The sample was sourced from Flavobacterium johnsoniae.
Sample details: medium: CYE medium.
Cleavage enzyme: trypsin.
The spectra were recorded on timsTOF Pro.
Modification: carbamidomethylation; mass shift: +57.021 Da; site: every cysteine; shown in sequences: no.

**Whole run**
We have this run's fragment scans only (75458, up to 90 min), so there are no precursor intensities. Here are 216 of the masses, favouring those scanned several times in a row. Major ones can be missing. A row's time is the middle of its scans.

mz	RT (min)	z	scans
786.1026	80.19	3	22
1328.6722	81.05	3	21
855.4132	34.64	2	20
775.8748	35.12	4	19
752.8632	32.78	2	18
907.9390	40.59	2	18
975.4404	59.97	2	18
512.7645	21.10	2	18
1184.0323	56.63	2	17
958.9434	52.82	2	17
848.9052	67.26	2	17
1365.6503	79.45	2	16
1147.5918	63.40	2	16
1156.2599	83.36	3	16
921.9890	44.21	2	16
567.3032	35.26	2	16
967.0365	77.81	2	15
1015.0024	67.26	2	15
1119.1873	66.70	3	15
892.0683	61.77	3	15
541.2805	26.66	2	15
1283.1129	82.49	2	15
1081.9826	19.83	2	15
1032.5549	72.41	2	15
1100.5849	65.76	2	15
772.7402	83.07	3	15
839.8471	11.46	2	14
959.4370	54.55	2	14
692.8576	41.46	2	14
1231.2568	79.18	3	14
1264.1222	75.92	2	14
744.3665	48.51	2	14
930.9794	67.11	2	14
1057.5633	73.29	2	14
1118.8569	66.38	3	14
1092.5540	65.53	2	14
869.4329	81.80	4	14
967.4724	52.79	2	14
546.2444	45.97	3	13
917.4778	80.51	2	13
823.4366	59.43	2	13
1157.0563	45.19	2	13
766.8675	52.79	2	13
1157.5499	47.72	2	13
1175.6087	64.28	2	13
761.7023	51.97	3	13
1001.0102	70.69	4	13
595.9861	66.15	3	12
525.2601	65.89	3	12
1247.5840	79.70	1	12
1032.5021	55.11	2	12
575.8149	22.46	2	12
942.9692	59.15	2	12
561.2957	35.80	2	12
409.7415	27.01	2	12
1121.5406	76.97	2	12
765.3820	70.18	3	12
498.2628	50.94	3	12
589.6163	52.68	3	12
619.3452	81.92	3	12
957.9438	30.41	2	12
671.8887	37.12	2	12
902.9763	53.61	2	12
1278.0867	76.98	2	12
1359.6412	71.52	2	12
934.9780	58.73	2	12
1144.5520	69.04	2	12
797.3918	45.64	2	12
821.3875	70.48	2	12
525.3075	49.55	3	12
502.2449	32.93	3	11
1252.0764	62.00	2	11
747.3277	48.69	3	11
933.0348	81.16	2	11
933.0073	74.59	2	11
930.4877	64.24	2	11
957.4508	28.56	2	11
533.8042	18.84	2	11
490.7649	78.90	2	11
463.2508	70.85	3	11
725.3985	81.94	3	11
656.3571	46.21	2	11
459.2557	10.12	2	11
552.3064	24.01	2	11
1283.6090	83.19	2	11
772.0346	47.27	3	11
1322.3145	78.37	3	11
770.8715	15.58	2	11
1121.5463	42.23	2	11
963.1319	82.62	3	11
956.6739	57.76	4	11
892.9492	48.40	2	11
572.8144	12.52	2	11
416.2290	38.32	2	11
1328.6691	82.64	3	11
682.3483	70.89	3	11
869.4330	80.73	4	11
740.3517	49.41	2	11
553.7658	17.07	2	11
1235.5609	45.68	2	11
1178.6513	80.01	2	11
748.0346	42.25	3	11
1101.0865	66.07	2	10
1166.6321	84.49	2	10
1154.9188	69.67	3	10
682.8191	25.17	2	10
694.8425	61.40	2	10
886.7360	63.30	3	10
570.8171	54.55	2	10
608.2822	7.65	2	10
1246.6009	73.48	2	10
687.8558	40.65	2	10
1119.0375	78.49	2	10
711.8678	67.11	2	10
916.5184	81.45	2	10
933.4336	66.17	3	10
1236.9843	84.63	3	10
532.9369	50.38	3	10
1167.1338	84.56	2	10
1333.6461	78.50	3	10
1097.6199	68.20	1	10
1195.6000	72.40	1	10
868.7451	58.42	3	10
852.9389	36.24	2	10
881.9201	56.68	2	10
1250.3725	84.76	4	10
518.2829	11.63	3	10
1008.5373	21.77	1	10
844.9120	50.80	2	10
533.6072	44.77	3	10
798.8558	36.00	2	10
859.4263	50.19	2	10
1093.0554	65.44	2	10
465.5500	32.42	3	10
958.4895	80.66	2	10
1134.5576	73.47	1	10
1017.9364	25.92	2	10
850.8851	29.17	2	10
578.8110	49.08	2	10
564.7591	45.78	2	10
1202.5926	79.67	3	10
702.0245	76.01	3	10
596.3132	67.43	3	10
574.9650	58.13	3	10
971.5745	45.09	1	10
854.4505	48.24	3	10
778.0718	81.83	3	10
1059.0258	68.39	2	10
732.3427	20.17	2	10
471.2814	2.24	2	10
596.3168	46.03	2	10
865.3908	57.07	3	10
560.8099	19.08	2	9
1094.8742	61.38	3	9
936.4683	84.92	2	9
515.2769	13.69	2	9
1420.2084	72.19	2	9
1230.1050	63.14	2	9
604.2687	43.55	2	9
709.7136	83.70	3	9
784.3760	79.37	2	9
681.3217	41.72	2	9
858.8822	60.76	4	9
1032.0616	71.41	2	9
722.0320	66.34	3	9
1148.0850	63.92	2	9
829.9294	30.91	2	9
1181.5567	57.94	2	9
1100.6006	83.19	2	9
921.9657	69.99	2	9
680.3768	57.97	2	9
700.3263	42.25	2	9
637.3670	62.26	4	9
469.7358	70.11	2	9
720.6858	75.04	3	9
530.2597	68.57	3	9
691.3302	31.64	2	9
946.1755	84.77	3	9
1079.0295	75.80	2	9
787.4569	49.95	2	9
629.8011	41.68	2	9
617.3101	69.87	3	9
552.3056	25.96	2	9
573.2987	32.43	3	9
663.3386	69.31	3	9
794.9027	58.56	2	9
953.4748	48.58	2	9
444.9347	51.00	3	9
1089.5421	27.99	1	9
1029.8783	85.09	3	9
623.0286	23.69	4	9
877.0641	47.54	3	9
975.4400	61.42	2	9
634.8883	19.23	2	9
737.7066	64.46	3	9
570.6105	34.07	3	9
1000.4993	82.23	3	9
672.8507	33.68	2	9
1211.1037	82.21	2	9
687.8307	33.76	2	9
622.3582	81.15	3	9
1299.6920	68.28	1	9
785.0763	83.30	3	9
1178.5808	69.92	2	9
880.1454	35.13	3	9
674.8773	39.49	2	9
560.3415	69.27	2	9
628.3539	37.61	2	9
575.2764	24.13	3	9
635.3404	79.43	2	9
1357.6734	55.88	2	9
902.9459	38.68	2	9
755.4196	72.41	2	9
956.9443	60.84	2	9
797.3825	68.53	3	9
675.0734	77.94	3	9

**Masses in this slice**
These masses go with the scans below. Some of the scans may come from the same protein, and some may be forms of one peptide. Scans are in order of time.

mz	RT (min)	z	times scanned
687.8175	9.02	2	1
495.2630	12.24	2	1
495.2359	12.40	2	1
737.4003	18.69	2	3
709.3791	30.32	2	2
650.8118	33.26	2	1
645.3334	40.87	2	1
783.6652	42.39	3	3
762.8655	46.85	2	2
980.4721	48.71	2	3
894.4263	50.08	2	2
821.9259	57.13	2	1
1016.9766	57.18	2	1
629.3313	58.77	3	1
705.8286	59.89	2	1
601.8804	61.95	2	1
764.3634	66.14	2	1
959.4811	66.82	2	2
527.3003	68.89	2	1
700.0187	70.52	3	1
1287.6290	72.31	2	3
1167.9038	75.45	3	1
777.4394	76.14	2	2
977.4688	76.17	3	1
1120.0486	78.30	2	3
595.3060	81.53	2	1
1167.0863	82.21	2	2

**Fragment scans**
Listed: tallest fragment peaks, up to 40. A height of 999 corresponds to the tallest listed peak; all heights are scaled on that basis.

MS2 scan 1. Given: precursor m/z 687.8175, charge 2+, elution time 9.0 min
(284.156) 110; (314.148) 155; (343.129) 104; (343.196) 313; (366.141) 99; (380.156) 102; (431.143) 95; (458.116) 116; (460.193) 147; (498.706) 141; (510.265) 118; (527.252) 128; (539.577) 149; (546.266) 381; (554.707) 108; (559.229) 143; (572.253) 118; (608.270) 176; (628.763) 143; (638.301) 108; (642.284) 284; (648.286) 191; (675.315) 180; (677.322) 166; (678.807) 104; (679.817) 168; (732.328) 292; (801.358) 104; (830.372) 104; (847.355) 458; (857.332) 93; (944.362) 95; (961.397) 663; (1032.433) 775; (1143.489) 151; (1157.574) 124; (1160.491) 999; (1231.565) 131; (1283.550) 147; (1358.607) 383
Peptide call: no reliable match

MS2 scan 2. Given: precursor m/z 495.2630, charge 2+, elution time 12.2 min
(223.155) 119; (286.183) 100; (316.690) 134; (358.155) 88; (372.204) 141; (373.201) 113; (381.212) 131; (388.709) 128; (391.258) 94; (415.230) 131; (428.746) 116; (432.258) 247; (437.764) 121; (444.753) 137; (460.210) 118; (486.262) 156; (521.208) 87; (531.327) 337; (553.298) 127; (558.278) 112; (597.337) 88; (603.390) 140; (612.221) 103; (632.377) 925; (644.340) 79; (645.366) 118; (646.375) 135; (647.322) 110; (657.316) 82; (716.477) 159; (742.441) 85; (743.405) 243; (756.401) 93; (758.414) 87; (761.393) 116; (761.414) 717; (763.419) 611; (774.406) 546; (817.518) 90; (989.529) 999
Peptide call: DLETVEKR (prob. 90%)
Protein: Ribosome-binding ATPase YchF (ychF, A5FH20)
Fragment assignments: 316.690 [y5++], 372.204 [y6-H2O++], 381.212 [y6++], 415.230 [y3-NH3], 428.746 [y7-H2O++], 432.258 [y3], 486.262 [precursor-H2O++], 531.327 [y4], 558.278 [b5], 632.377 [y5], 743.405 [y6-H2O], 761.414 [y6], 989.529 [precursor]

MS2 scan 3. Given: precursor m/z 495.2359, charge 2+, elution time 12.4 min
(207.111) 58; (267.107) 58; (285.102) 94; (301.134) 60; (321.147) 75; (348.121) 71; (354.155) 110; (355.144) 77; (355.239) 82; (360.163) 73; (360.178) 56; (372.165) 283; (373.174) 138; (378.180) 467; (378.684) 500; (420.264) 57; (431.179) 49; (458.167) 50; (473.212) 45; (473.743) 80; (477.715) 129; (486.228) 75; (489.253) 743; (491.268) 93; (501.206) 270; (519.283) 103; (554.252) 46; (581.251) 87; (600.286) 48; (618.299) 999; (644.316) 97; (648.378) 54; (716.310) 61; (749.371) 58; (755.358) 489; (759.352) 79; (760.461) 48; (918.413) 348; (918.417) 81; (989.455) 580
Peptide call: AYHEGWAR (prob. 99%)
Protein: Hypothetical lipoprotein (Fjoh_3523, A5FE34)
Fragment assignments: 207.111 [a2], 267.107 [int HE], 301.134 [y5-NH3++], 354.155 [b3-H2O], 372.165 [b3], 378.180 [y6++], 473.212 [a4], 486.228 [precursor-H2O++], 489.253 [y4], 501.206 [b4], 600.286 [y5-H2O], 618.299 [y5], 755.358 [y6], 918.417 [y7], 989.455 [precursor]

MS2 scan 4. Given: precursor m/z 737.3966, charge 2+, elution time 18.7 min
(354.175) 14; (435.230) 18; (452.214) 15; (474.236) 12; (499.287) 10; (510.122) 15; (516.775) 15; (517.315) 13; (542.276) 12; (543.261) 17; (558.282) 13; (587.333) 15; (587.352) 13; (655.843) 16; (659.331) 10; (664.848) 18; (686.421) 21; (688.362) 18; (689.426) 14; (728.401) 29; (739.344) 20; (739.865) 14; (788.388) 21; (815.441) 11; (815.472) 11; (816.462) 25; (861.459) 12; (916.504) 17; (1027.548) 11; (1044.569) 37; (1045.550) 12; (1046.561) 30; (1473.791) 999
Peptide call: VSDKQTEVAAANIK (prob. 90%)
Protein: Membrane fusion protein, multidrug efflux system (SAMN05444388_102477, A0A1M5JDU9)
Fragment assignments: 435.230 [b8-H2O++], 499.287 [y5-NH3], 542.276 [b11-NH3++], 558.282 [b5], 587.352 [y6], 655.843 [b13-NH3++], 659.331 [b6], 686.421 [y7], 728.401 [precursor-H2O++], 788.388 [b7], 815.472 [y8], 916.504 [y9], 1027.548 [y10-NH3], 1044.569 [y10], 1473.791 [precursor]

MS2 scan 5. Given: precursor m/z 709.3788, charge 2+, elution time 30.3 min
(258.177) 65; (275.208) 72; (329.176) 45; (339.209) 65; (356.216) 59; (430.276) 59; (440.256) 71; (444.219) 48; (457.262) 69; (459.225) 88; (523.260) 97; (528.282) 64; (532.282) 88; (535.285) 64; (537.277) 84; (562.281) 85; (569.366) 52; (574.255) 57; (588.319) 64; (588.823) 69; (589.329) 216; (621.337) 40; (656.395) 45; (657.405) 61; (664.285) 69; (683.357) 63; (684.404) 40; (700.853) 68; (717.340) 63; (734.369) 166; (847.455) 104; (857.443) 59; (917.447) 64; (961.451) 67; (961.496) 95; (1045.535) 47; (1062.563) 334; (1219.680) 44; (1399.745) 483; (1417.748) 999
Peptide call: ELLTNINTEDKK (prob. 99%)
Protein: N-acetylmuramic acid 6-phosphate etherase (murQ, A0A1M5J499)
Fragment assignments: 275.208 [y2], 356.216 [b3], 457.262 [b4], 523.260 [y9-NH3++], 588.319 [y10++], 588.823 [y10++ isotope], 656.395 [a6], 684.404 [b6], 717.340 [y6-NH3], 734.369 [y6], 847.455 [y7], 961.496 [y8], 1417.748 [precursor]

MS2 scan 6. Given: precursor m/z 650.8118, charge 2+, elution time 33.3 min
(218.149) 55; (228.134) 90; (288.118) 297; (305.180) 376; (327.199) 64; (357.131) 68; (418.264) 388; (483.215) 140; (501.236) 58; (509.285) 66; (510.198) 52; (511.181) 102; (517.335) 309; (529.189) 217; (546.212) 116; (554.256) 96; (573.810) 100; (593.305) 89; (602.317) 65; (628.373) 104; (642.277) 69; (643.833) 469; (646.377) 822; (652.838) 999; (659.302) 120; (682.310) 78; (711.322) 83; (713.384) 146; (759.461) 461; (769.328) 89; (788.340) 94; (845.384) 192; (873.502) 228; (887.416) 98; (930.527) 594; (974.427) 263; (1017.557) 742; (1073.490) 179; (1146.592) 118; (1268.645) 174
Peptide call: INVEYQYSER (prob. 90%)
Protein: Uncharacterized protein (Fjoh_0539, A5FMK1)
Fragment assignments: 228.134 [b2], 327.199 [b3], 554.256 [y4], 682.310 [y5], 845.384 [y6], 974.427 [y7], 1073.490 [y8]

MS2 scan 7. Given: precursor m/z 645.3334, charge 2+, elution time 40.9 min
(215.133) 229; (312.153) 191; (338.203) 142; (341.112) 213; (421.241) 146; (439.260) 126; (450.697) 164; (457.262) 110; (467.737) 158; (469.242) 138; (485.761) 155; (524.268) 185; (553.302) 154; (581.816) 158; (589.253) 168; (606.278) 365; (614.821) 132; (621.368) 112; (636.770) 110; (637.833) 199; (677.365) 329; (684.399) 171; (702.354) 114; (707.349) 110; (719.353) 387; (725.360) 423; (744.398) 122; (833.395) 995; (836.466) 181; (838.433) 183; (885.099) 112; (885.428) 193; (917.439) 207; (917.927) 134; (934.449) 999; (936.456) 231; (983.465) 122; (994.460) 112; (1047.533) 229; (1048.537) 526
Relative to scan 5, this peptide measures about 128.09 Da lighter. The peaks in common include scan 5's b4 and b6. Moved by the same mass, divided by the ion's charge: that scan's y6 to 606.278 (y5 here), y7 to 719.353 (y6 here), y8 to 833.395 (y7 here), y10++ to 524.268 (y9++ here).
Peptide call: ELLTNINTEDK (prob. 99%)
Protein: N-acetylmuramic acid 6-phosphate etherase (murQ, A0A1M5J499)
Fragment assignments: 338.203 [b3-H2O], 439.260 [b4-H2O], 457.262 [b4], 524.268 [y9++], 553.302 [b5-H2O], 589.253 [y5-NH3], 606.278 [y5], 684.399 [b6], 719.353 [y6], 833.395 [y7], 917.439 [y8-NH3], 934.449 [y8], 1047.533 [y9]

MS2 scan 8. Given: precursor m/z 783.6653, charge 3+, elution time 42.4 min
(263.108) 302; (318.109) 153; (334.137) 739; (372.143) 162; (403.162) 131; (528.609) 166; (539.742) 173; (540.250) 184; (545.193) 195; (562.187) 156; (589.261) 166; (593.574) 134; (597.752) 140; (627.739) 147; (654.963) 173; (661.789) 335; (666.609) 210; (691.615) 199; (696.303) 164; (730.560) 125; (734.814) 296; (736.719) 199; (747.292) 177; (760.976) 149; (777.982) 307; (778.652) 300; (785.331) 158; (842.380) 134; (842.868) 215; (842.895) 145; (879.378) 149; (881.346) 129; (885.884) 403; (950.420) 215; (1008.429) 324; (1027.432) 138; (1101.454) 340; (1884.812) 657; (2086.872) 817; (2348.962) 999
Peptide call: FDAMNSNTFQDQADSEHTYK (prob. 99%)
Protein: L-rhamnose isomerase / sugar isomerase (SAMN05444388_11284, A0A1M5TXK0)
Fragment assignments: 263.108 [b2], 318.109 [int DAM], 334.137 [b3], 539.742 [y9++], 562.187 [b5-NH3], 734.814 [y12++], 777.982 [precursor-NH3+++], 785.331 [y13++], 842.380 [y14++], 879.378 [y7], 881.346 [b8], 885.884 [y15++], 950.420 [y8], 1008.429 [y17++], 1101.454 [y19++], 1884.812 [y16], 2086.872 [y18], 2348.962 [precursor]

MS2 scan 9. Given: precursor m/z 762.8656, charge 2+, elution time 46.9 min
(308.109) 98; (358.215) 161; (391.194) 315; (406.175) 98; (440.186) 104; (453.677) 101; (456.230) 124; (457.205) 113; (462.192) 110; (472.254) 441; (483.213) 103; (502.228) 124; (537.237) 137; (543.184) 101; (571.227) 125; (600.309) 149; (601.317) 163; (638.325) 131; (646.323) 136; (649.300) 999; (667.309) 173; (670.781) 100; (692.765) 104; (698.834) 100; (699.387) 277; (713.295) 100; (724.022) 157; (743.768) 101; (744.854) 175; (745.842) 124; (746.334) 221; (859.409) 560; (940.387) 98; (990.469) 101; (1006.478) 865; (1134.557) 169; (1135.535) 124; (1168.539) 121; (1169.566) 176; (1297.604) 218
Peptide call: INYQFCVQNPNK (prob. 99%)
Protein: Hypothetical lipoprotein (Fjoh_3523, A5FE34)
Fragment assignments: 308.109 [int FC], 358.215 [y3], 391.194 [b3], 406.175 [int NYQ], 472.254 [y4], 502.228 [b4-NH3], 600.309 [y5], 649.300 [y10++], 699.387 [y6], 859.409 [y7], 1006.478 [y8], 1134.557 [y9], 1297.604 [y10]

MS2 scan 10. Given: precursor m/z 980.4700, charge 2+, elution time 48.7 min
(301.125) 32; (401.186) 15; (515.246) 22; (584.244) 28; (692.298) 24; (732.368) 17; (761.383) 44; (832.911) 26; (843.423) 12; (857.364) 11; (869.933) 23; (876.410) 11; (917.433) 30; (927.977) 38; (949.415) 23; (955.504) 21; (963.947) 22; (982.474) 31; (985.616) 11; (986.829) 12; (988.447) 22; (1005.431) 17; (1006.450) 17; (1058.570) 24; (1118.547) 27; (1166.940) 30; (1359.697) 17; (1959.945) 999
Peptide call: NWVGGSLQIEDNQEKDK (prob. 90%)
Protein: Uncharacterized protein (Fjoh_0539, A5FMK1)
Fragment assignments: 301.125 [b2], 584.244 [b6-NH3], 761.383 [y6], 876.410 [y7], 955.504 [b9], 1005.431 [y8], 1118.547 [y9], 1359.697 [y11], 1959.945 [precursor]

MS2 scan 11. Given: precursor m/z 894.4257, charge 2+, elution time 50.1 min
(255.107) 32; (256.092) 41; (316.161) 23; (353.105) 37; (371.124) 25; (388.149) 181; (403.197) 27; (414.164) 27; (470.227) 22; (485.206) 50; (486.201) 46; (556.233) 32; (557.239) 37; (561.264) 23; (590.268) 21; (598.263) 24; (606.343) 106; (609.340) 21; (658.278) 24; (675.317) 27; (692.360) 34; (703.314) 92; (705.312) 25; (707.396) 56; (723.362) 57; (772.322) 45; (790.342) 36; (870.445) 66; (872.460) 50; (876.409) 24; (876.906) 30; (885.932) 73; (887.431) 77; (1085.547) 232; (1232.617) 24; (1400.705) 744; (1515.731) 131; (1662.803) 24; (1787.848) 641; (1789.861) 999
Peptide call: NSADPAFSQYTSTGTLK (prob. 99%)
Protein: Hypothetical lipoprotein (Fjoh_2310, A5FHI9)
Fragment assignments: 255.107 [b3-H2O], 256.092 [b3-NH3], 371.124 [b4-NH3], 388.149 [b4], 403.197 [int PAFS], 485.206 [b5], 556.233 [b6], 606.343 [y6], 703.314 [b7], 707.396 [y7], 772.322 [b8-H2O], 790.342 [b8], 870.445 [y8], 1085.547 [y10], 1232.617 [y11], 1400.705 [y13], 1515.731 [y14], 1787.848 [precursor]

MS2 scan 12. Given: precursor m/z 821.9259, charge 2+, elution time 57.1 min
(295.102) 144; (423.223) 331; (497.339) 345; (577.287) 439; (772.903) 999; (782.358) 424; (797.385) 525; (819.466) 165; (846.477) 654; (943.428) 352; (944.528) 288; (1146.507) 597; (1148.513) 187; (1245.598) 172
Peptide call: VGLKVDAYPNYEFK (prob. 90%)
Protein: Membrane fusion protein, multidrug efflux system (SAMN05444388_102477, A0A1M5JDU9)
Fragment assignments: 423.223 [y3], 497.339 [b5], 797.385 [y6], 846.477 [b8], 943.428 [y7-NH3], 1146.507 [y9], 1245.598 [y10]

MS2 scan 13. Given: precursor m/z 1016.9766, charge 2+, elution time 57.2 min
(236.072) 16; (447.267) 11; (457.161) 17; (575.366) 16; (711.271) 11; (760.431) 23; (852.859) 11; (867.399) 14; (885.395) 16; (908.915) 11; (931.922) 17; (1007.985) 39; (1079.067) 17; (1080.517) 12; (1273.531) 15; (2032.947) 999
Peptide call: AVENAEDDTEQAWKDLAK (prob. 60%)
Protein: N-acetylmuramic acid 6-phosphate etherase (murQ, A0A1M5J499), if the peptide is right
Fragment assignments: 760.431 [y6], 867.399 [y15++], 931.922 [y16++], 1007.985 [precursor-H2O++], 1273.531 [b12], 2032.947 [precursor]

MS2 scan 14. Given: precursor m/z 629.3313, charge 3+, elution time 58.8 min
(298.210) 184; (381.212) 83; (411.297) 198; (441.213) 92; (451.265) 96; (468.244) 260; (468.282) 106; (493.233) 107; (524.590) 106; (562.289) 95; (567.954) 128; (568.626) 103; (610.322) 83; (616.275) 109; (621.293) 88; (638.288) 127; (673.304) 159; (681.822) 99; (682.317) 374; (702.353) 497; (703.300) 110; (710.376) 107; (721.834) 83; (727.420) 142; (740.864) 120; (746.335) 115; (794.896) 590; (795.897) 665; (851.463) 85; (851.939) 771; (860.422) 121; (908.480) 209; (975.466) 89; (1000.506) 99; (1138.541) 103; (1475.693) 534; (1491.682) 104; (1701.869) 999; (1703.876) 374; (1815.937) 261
Peptide call: ALLLLSHYDSAPHSFSK (prob. 99%)
Protein: Vacuolar membrane protease (Fjoh_0871, A5FLL2)
Fragment assignments: 298.210 [b3], 381.212 [y3], 411.297 [b4], 451.265 [int LLSH], 468.244 [y4], 567.954 [y15+++], 638.288 [y11++], 673.304 [y12-NH3++], 702.353 [y6], 794.896 [y14++], 860.422 [y8], 975.466 [y9], 1475.693 [y13], 1701.869 [y15]

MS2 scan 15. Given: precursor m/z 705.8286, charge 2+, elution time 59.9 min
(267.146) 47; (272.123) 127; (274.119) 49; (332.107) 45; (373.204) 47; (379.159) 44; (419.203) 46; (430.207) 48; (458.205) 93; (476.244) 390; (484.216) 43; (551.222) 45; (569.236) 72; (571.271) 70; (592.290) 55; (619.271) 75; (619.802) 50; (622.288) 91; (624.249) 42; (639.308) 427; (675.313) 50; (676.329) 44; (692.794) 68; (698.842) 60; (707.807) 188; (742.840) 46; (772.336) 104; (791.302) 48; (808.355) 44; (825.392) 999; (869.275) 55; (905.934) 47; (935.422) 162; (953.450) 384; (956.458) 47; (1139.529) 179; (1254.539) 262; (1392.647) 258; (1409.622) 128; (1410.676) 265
Peptide call: GVDWQWYTNNK (prob. 99%)
Protein: Hypothetical lipoprotein (Fjoh_3523, A5FE34)
Fragment assignments: 272.123 [b3], 379.159 [int YTN], 430.207 [a4], 458.205 [b4], 476.244 [y4], 569.236 [b5-NH3], 619.271 [y9-NH3++], 622.288 [y5-NH3], 639.308 [y5], 772.336 [b6], 808.355 [y6-NH3], 825.392 [y6], 935.422 [b7], 953.450 [y7], 1139.529 [y8], 1254.539 [y9]

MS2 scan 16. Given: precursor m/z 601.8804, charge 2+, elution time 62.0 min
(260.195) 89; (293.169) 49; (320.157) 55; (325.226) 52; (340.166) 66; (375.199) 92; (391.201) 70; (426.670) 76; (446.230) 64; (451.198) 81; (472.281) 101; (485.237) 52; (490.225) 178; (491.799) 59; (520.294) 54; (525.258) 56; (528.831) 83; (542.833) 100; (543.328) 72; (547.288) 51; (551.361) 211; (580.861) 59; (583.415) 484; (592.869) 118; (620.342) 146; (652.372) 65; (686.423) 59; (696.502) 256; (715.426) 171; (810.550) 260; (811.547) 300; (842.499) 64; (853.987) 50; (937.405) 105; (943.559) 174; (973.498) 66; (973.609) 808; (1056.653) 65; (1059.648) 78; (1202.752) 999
Peptide call: TKYNIPLILK (prob. 99%)
Protein: Hypothetical lipoprotein (Fjoh_3523, A5FE34)
Fragment assignments: 260.195 [y2], 375.199 [b3-H2O], 391.201 [int YNI], 472.281 [b8++], 490.225 [b4-NH3], 528.831 [b9++], 542.833 [y9-NH3++], 551.361 [y9++], 583.415 [y5], 592.869 [precursor-H2O++], 620.342 [b5], 696.502 [y6], 810.550 [y7], 943.559 [b8], 973.609 [y8], 1056.653 [b9], 1202.752 [precursor]

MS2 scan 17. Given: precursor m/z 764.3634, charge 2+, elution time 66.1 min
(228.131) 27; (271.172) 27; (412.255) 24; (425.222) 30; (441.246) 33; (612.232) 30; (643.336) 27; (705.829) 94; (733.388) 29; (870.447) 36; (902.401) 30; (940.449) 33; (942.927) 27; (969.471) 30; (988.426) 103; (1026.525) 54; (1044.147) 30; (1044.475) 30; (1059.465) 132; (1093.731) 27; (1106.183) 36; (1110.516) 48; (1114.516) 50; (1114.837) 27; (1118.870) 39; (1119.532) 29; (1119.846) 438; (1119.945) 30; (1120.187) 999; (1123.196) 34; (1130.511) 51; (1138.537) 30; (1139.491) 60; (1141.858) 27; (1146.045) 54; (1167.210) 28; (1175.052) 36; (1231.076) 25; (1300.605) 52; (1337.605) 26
Peptide call: VQGLAASFDFDTEK (prob. 90%)
Protein: Uncharacterized protein (Fjoh_0539, A5FMK1)
Fragment assignments: 228.131 [b2], 705.829 [y13-H2O++], 988.426 [y8], 1059.465 [y9], 1130.511 [y10], 1300.605 [y12]

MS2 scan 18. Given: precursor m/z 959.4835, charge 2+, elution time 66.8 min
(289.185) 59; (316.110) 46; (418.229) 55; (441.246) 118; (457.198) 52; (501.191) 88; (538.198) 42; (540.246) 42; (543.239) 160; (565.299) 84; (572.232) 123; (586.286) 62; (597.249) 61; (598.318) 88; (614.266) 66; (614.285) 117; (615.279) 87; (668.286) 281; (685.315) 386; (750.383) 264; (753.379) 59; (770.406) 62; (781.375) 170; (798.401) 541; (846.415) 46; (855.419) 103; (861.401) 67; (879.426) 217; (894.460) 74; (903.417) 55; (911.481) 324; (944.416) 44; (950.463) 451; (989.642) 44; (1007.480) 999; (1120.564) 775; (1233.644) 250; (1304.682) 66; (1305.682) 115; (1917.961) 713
Peptide call: IDEANAALLGAEGQFEAAK (prob. 99%)
Protein: Membrane fusion protein, multidrug efflux system (SAMN05444388_102477, A0A1M5JDU9)
Fragment assignments: 289.185 [y3], 418.229 [y4], 543.239 [b5], 565.299 [y5], 586.286 [a6], 597.249 [b6-NH3], 614.285 [b6], 668.286 [b7-NH3], 685.315 [b7], 750.383 [y7], 770.406 [a8], 781.375 [b8-NH3], 798.401 [b8], 861.401 [y8-H2O], 879.426 [y8], 894.460 [b9-NH3], 911.481 [b9], 950.463 [y9], 1007.480 [y10], 1120.564 [y11], 1233.644 [y12], 1304.682 [y13], 1917.961 [precursor]

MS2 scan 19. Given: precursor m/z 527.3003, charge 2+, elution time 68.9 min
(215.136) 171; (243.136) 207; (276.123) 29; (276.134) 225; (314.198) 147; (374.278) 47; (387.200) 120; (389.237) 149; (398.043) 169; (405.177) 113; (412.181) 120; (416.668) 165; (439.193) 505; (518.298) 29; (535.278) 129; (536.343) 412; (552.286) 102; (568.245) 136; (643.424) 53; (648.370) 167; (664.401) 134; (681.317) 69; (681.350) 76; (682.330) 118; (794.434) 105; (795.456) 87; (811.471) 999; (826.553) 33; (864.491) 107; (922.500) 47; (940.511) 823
Peptide call: IEFQYLIK (prob. 99%)
Protein: histidine kinase (SAMN05444388_11182, A0A1M5TDG4)
Fragment assignments: 215.136 [a2], 243.136 [b2], 276.134 [int FQ], 405.177 [int EFQ], 439.193 [int FQY], 518.298 [precursor-H2O++], 536.343 [y4], 664.401 [y5], 681.317 [b5], 794.434 [y6-NH3], 811.471 [y6], 922.500 [y7-H2O], 940.511 [y7]

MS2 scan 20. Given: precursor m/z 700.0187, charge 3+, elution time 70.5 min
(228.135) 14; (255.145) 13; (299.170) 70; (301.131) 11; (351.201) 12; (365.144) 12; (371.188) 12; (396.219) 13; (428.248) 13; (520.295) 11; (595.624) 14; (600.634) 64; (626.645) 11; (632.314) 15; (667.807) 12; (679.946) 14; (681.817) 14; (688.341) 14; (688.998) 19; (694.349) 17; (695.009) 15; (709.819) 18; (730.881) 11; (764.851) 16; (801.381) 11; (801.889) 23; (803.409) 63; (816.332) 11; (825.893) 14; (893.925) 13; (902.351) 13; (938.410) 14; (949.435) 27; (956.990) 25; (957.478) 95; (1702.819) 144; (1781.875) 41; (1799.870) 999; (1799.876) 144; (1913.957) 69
Peptide call: ANLPTALHTNFDWNIDQK (prob. 90%)
Protein: Hypothetical lipoprotein (Fjoh_2310, A5FHI9)
Fragment assignments: 228.135 [int NL], 299.170 [b3], 301.131 [int WN], 396.219 [b4], 694.349 [precursor-NH3+++], 801.381 [y13++], 803.409 [y6], 956.990 [y16++], 1702.819 [y14], 1781.875 [y15-H2O], 1799.870 [y15]

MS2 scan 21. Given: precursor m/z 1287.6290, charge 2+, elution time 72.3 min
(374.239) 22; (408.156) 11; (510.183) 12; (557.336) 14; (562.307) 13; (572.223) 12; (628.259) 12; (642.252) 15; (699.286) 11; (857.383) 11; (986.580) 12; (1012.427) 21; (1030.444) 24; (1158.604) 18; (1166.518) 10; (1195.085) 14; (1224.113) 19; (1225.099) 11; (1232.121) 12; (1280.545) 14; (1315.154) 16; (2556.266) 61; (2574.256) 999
Peptide call: ENAQENTSGVTALTDEQLLDAVQK (prob. 60%)
Protein: Hypothetical lipoprotein (Fjoh_3523, A5FE34), if the peptide is right
Fragment assignments: 374.239 [y3], 572.223 [b5], 1012.427 [b10-H2O], 1030.444 [b10], 1158.604 [y10], 2574.256 [precursor]

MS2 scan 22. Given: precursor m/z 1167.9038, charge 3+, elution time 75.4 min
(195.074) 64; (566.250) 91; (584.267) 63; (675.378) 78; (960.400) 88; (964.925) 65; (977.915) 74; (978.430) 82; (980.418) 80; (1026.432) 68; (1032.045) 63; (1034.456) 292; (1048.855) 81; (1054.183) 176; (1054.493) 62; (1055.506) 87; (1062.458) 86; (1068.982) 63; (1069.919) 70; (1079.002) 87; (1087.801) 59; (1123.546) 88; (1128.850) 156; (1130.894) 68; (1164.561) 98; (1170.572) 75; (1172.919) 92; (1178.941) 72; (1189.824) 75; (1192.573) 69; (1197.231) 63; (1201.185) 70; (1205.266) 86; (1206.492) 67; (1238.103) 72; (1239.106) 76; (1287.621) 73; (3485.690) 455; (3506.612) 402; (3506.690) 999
Peptide call: NPDGSIGYNAHMPSNDQGVISPTAAISSIVYTPK (prob. 60%)
Protein: Hypothetical lipoprotein (Fjoh_3523, A5FE34), if the peptide is right
Fragment assignments: 195.074 [b2-NH3], 566.250 [b6-H2O], 584.267 [b6], 977.915 [b19++], 1034.456 [b20++], 1068.982 [b21-H2O++]

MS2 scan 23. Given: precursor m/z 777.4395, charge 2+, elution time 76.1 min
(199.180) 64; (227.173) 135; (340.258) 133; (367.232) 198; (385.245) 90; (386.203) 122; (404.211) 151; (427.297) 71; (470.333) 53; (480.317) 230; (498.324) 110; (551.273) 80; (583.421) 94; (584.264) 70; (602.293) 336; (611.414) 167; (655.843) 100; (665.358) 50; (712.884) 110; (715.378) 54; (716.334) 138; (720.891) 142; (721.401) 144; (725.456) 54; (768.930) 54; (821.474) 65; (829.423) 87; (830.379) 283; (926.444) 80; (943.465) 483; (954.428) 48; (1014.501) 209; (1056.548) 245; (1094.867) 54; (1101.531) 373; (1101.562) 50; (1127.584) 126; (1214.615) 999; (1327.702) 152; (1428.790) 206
Peptide call: no reliable match

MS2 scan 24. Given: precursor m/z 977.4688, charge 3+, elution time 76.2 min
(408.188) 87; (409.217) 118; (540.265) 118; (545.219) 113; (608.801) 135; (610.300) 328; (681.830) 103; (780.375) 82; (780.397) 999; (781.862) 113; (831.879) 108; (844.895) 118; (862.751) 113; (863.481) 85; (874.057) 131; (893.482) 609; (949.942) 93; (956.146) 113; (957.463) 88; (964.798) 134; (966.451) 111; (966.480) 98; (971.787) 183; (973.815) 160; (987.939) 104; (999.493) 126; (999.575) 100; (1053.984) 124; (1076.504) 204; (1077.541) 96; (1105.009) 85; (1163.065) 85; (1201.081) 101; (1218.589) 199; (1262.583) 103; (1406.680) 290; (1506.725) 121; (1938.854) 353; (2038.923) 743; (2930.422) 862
Peptide call: SNGDRLELNPFYSSDENVLGLNSSFR (prob. 90%)
Protein: Uncharacterized protein (Fjoh_0539, A5FMK1)
Fragment assignments: 408.188 [int PFY], 409.217 [y3], 540.265 [b10-NH3++], 610.300 [y5], 780.397 [y7], 781.862 [b14-H2O++], 893.482 [y8], 957.463 [y17-H2O++], 966.451 [y17++], 971.787 [precursor-NH3+++], 999.493 [b9], 1201.081 [y21++], 1218.589 [y11-NH3], 1406.680 [b12], 1506.725 [y14-H2O], 1938.854 [b17]

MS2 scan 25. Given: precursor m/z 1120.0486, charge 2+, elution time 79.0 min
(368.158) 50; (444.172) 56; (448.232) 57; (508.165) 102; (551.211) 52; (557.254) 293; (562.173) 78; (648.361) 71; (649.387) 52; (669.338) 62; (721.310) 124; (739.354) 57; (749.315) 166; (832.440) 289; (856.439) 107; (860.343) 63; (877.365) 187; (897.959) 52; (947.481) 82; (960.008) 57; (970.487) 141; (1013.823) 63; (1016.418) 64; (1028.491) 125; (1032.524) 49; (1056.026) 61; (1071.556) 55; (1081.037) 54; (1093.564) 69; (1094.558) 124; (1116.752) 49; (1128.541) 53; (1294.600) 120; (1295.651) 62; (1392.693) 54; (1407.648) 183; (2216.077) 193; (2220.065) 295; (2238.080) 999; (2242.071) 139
Peptide call: DDNYAGIQGVLFNPSSIVDSK (prob. 90%)
Protein: Hypothetical lipoprotein (Fjoh_2310, A5FHI9)
Fragment assignments: 448.232 [y4], 508.165 [b4], 562.173 [b5-NH3], 648.361 [y6], 721.310 [a7], 749.315 [b7], 832.440 [y8], 860.343 [b8-NH3], 877.365 [b8], 1016.418 [b10-NH3], 1093.564 [y10], 1128.541 [b11-H2O], 1407.648 [b13]
Probably mixed in: DGGDVISLVNPDDYEGMTVLK/2 at m/z 1119.03, with 444.172 [b5], 557.254 [b6], 856.439 [b9], 970.487 [b10]

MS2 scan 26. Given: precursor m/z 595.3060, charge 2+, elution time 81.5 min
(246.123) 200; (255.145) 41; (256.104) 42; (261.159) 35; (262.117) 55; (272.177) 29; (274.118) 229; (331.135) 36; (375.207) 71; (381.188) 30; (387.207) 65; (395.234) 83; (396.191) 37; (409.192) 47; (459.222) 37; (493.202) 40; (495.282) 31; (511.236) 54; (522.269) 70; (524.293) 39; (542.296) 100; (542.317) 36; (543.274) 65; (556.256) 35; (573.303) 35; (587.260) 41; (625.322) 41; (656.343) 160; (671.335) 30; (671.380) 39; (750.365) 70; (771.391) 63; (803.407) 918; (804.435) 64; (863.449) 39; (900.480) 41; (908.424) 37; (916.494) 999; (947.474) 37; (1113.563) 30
Peptide call: SWLFNFFTK (prob. 99%)
Protein: Uncharacterized protein (Fjoh_0539, A5FMK1)
Fragment assignments: 246.123 [a2], 256.104 [b2-H2O], 261.159 [int LF], 262.117 [int FN], 274.118 [b2], 387.207 [b3], 395.234 [y3], 396.191 [int FFT], 522.269 [int LFNF], 524.293 [y4-H2O], 542.296 [y4], 543.274 [y8-NH3++], 556.256 [int FNFF], 656.343 [y5], 803.407 [y6], 916.494 [y7]

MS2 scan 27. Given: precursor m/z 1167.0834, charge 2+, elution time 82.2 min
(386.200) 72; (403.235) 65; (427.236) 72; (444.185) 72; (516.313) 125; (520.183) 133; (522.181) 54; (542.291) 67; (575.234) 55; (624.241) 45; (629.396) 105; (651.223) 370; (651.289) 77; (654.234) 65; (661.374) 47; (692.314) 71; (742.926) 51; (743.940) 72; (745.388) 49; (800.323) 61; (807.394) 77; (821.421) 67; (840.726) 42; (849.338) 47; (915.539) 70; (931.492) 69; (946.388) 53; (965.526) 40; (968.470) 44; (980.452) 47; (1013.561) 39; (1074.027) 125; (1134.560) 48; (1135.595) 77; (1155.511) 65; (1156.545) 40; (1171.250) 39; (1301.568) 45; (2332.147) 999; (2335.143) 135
Peptide call: SDWMMPTPFVLNDAVIIQQK (prob. 75%) / SDWMMPTPFVLNDAVLIQQK (prob. 15%)
Protein: Vacuolar membrane protease (Fjoh_0871, A5FLL2)
Fragment assignments (first sequence): 386.200 [y3-NH3], 403.235 [y3], 516.313 [y4], 520.183 [b4], 629.396 [y5], 651.223 [b5], 742.926 [y13++], 849.338 [b7], 946.388 [b8]

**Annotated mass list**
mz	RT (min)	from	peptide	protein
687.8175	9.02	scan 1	not assigned	-
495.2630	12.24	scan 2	DLETVEKR	ychF
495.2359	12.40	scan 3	AYHEGWAR	Hypothetical lipoprotein (A5FE34)
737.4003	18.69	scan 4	VSDKQTEVAAANIK	Membrane fusion protein, multidrug efflux system (A0A1M5JDU9)
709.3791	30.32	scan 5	ELLTNINTEDKK	murQ
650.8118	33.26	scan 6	INVEYQYSER	Uncharacterized protein (A5FMK1)
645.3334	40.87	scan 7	ELLTNINTEDK	murQ
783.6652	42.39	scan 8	FDAMNSNTFQDQADSEHTYK	L-rhamnose isomerase / sugar isomerase (A0A1M5TXK0)
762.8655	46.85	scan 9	INYQFCVQNPNK	Hypothetical lipoprotein (A5FE34)
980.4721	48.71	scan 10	NWVGGSLQIEDNQEKDK	Uncharacterized protein (A5FMK1)
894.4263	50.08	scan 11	NSADPAFSQYTSTGTLK	Hypothetical lipoprotein (A5FHI9)
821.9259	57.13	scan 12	VGLKVDAYPNYEFK	Membrane fusion protein, multidrug efflux system (A0A1M5JDU9)
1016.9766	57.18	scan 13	AVENAEDDTEQAWKDLAK (uncertain)	murQ, if the peptide is right
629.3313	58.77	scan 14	ALLLLSHYDSAPHSFSK	Vacuolar membrane protease (A5FLL2)
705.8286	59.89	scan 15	GVDWQWYTNNK	Hypothetical lipoprotein (A5FE34)
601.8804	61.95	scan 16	TKYNIPLILK	Hypothetical lipoprotein (A5FE34)
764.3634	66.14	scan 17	VQGLAASFDFDTEK	Uncharacterized protein (A5FMK1)
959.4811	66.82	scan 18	IDEANAALLGAEGQFEAAK	Membrane fusion protein, multidrug efflux system (A0A1M5JDU9)
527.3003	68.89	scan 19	IEFQYLIK	histidine kinase (A0A1M5TDG4)
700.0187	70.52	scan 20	ANLPTALHTNFDWNIDQK	Hypothetical lipoprotein (A5FHI9)
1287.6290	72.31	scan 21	ENAQENTSGVTALTDEQLLDAVQK (uncertain)	Hypothetical lipoprotein (A5FE34), if the peptide is right
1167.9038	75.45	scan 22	NPDGSIGYNAHMPSNDQGVISPTAAISSIVYTPK (uncertain)	Hypothetical lipoprotein (A5FE34), if the peptide is right
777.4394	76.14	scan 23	not assigned	-
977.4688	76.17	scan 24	SNGDRLELNPFYSSDENVLGLNSSFR	Uncharacterized protein (A5FMK1)
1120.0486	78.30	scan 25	DDNYAGIQGVLFNPSSIVDSK	Hypothetical lipoprotein (A5FHI9)
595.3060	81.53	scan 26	SWLFNFFTK	Uncharacterized protein (A5FMK1)
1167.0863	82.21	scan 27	SDWMMPTPFVLNDAVIIQQK (I or L uncertain)	Vacuolar membrane protease (A5FLL2)

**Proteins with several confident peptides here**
- Scans 3, 9, 15 and 16: 4 peptides of Hypothetical lipoprotein (Fjoh_3523, A5FE34). These scans cover residues 189-199, 243-250, 259-268 and 311-322 of its 457 residues. Scans 21 and 22 may belong here too.
- Scans 4, 12 and 18: 3 peptides of Membrane fusion protein, multidrug efflux system (SAMN05444388_102477, A0A1M5JDU9). These scans cover residues 87-105, 197-210 and 282-295 of its 359 residues.
- Scans 5 and 7: 2 peptides of N-acetylmuramic acid 6-phosphate etherase (murQ, A0A1M5J499). These scans cover residues 24-35 of its 275 residues. Scan 13 may belong here too.
- Scans 6, 10, 17, 24 and 26: 5 peptides of Uncharacterized protein (Fjoh_0539, A5FMK1). These scans cover residues 233-246, 335-344, 675-691, 910-935 and 985-993 of its 1143 residues.
- Scans 11, 20 and 25: 3 peptides of Hypothetical lipoprotein (Fjoh_2310, A5FHI9). These scans cover residues 27-47, 210-226 and 330-347 of its 443 residues.
- Scans 14 and 27: 2 peptides of Vacuolar membrane protease (Fjoh_0871, A5FLL2). These scans cover residues 114-130 and 745-764 of its 799 residues.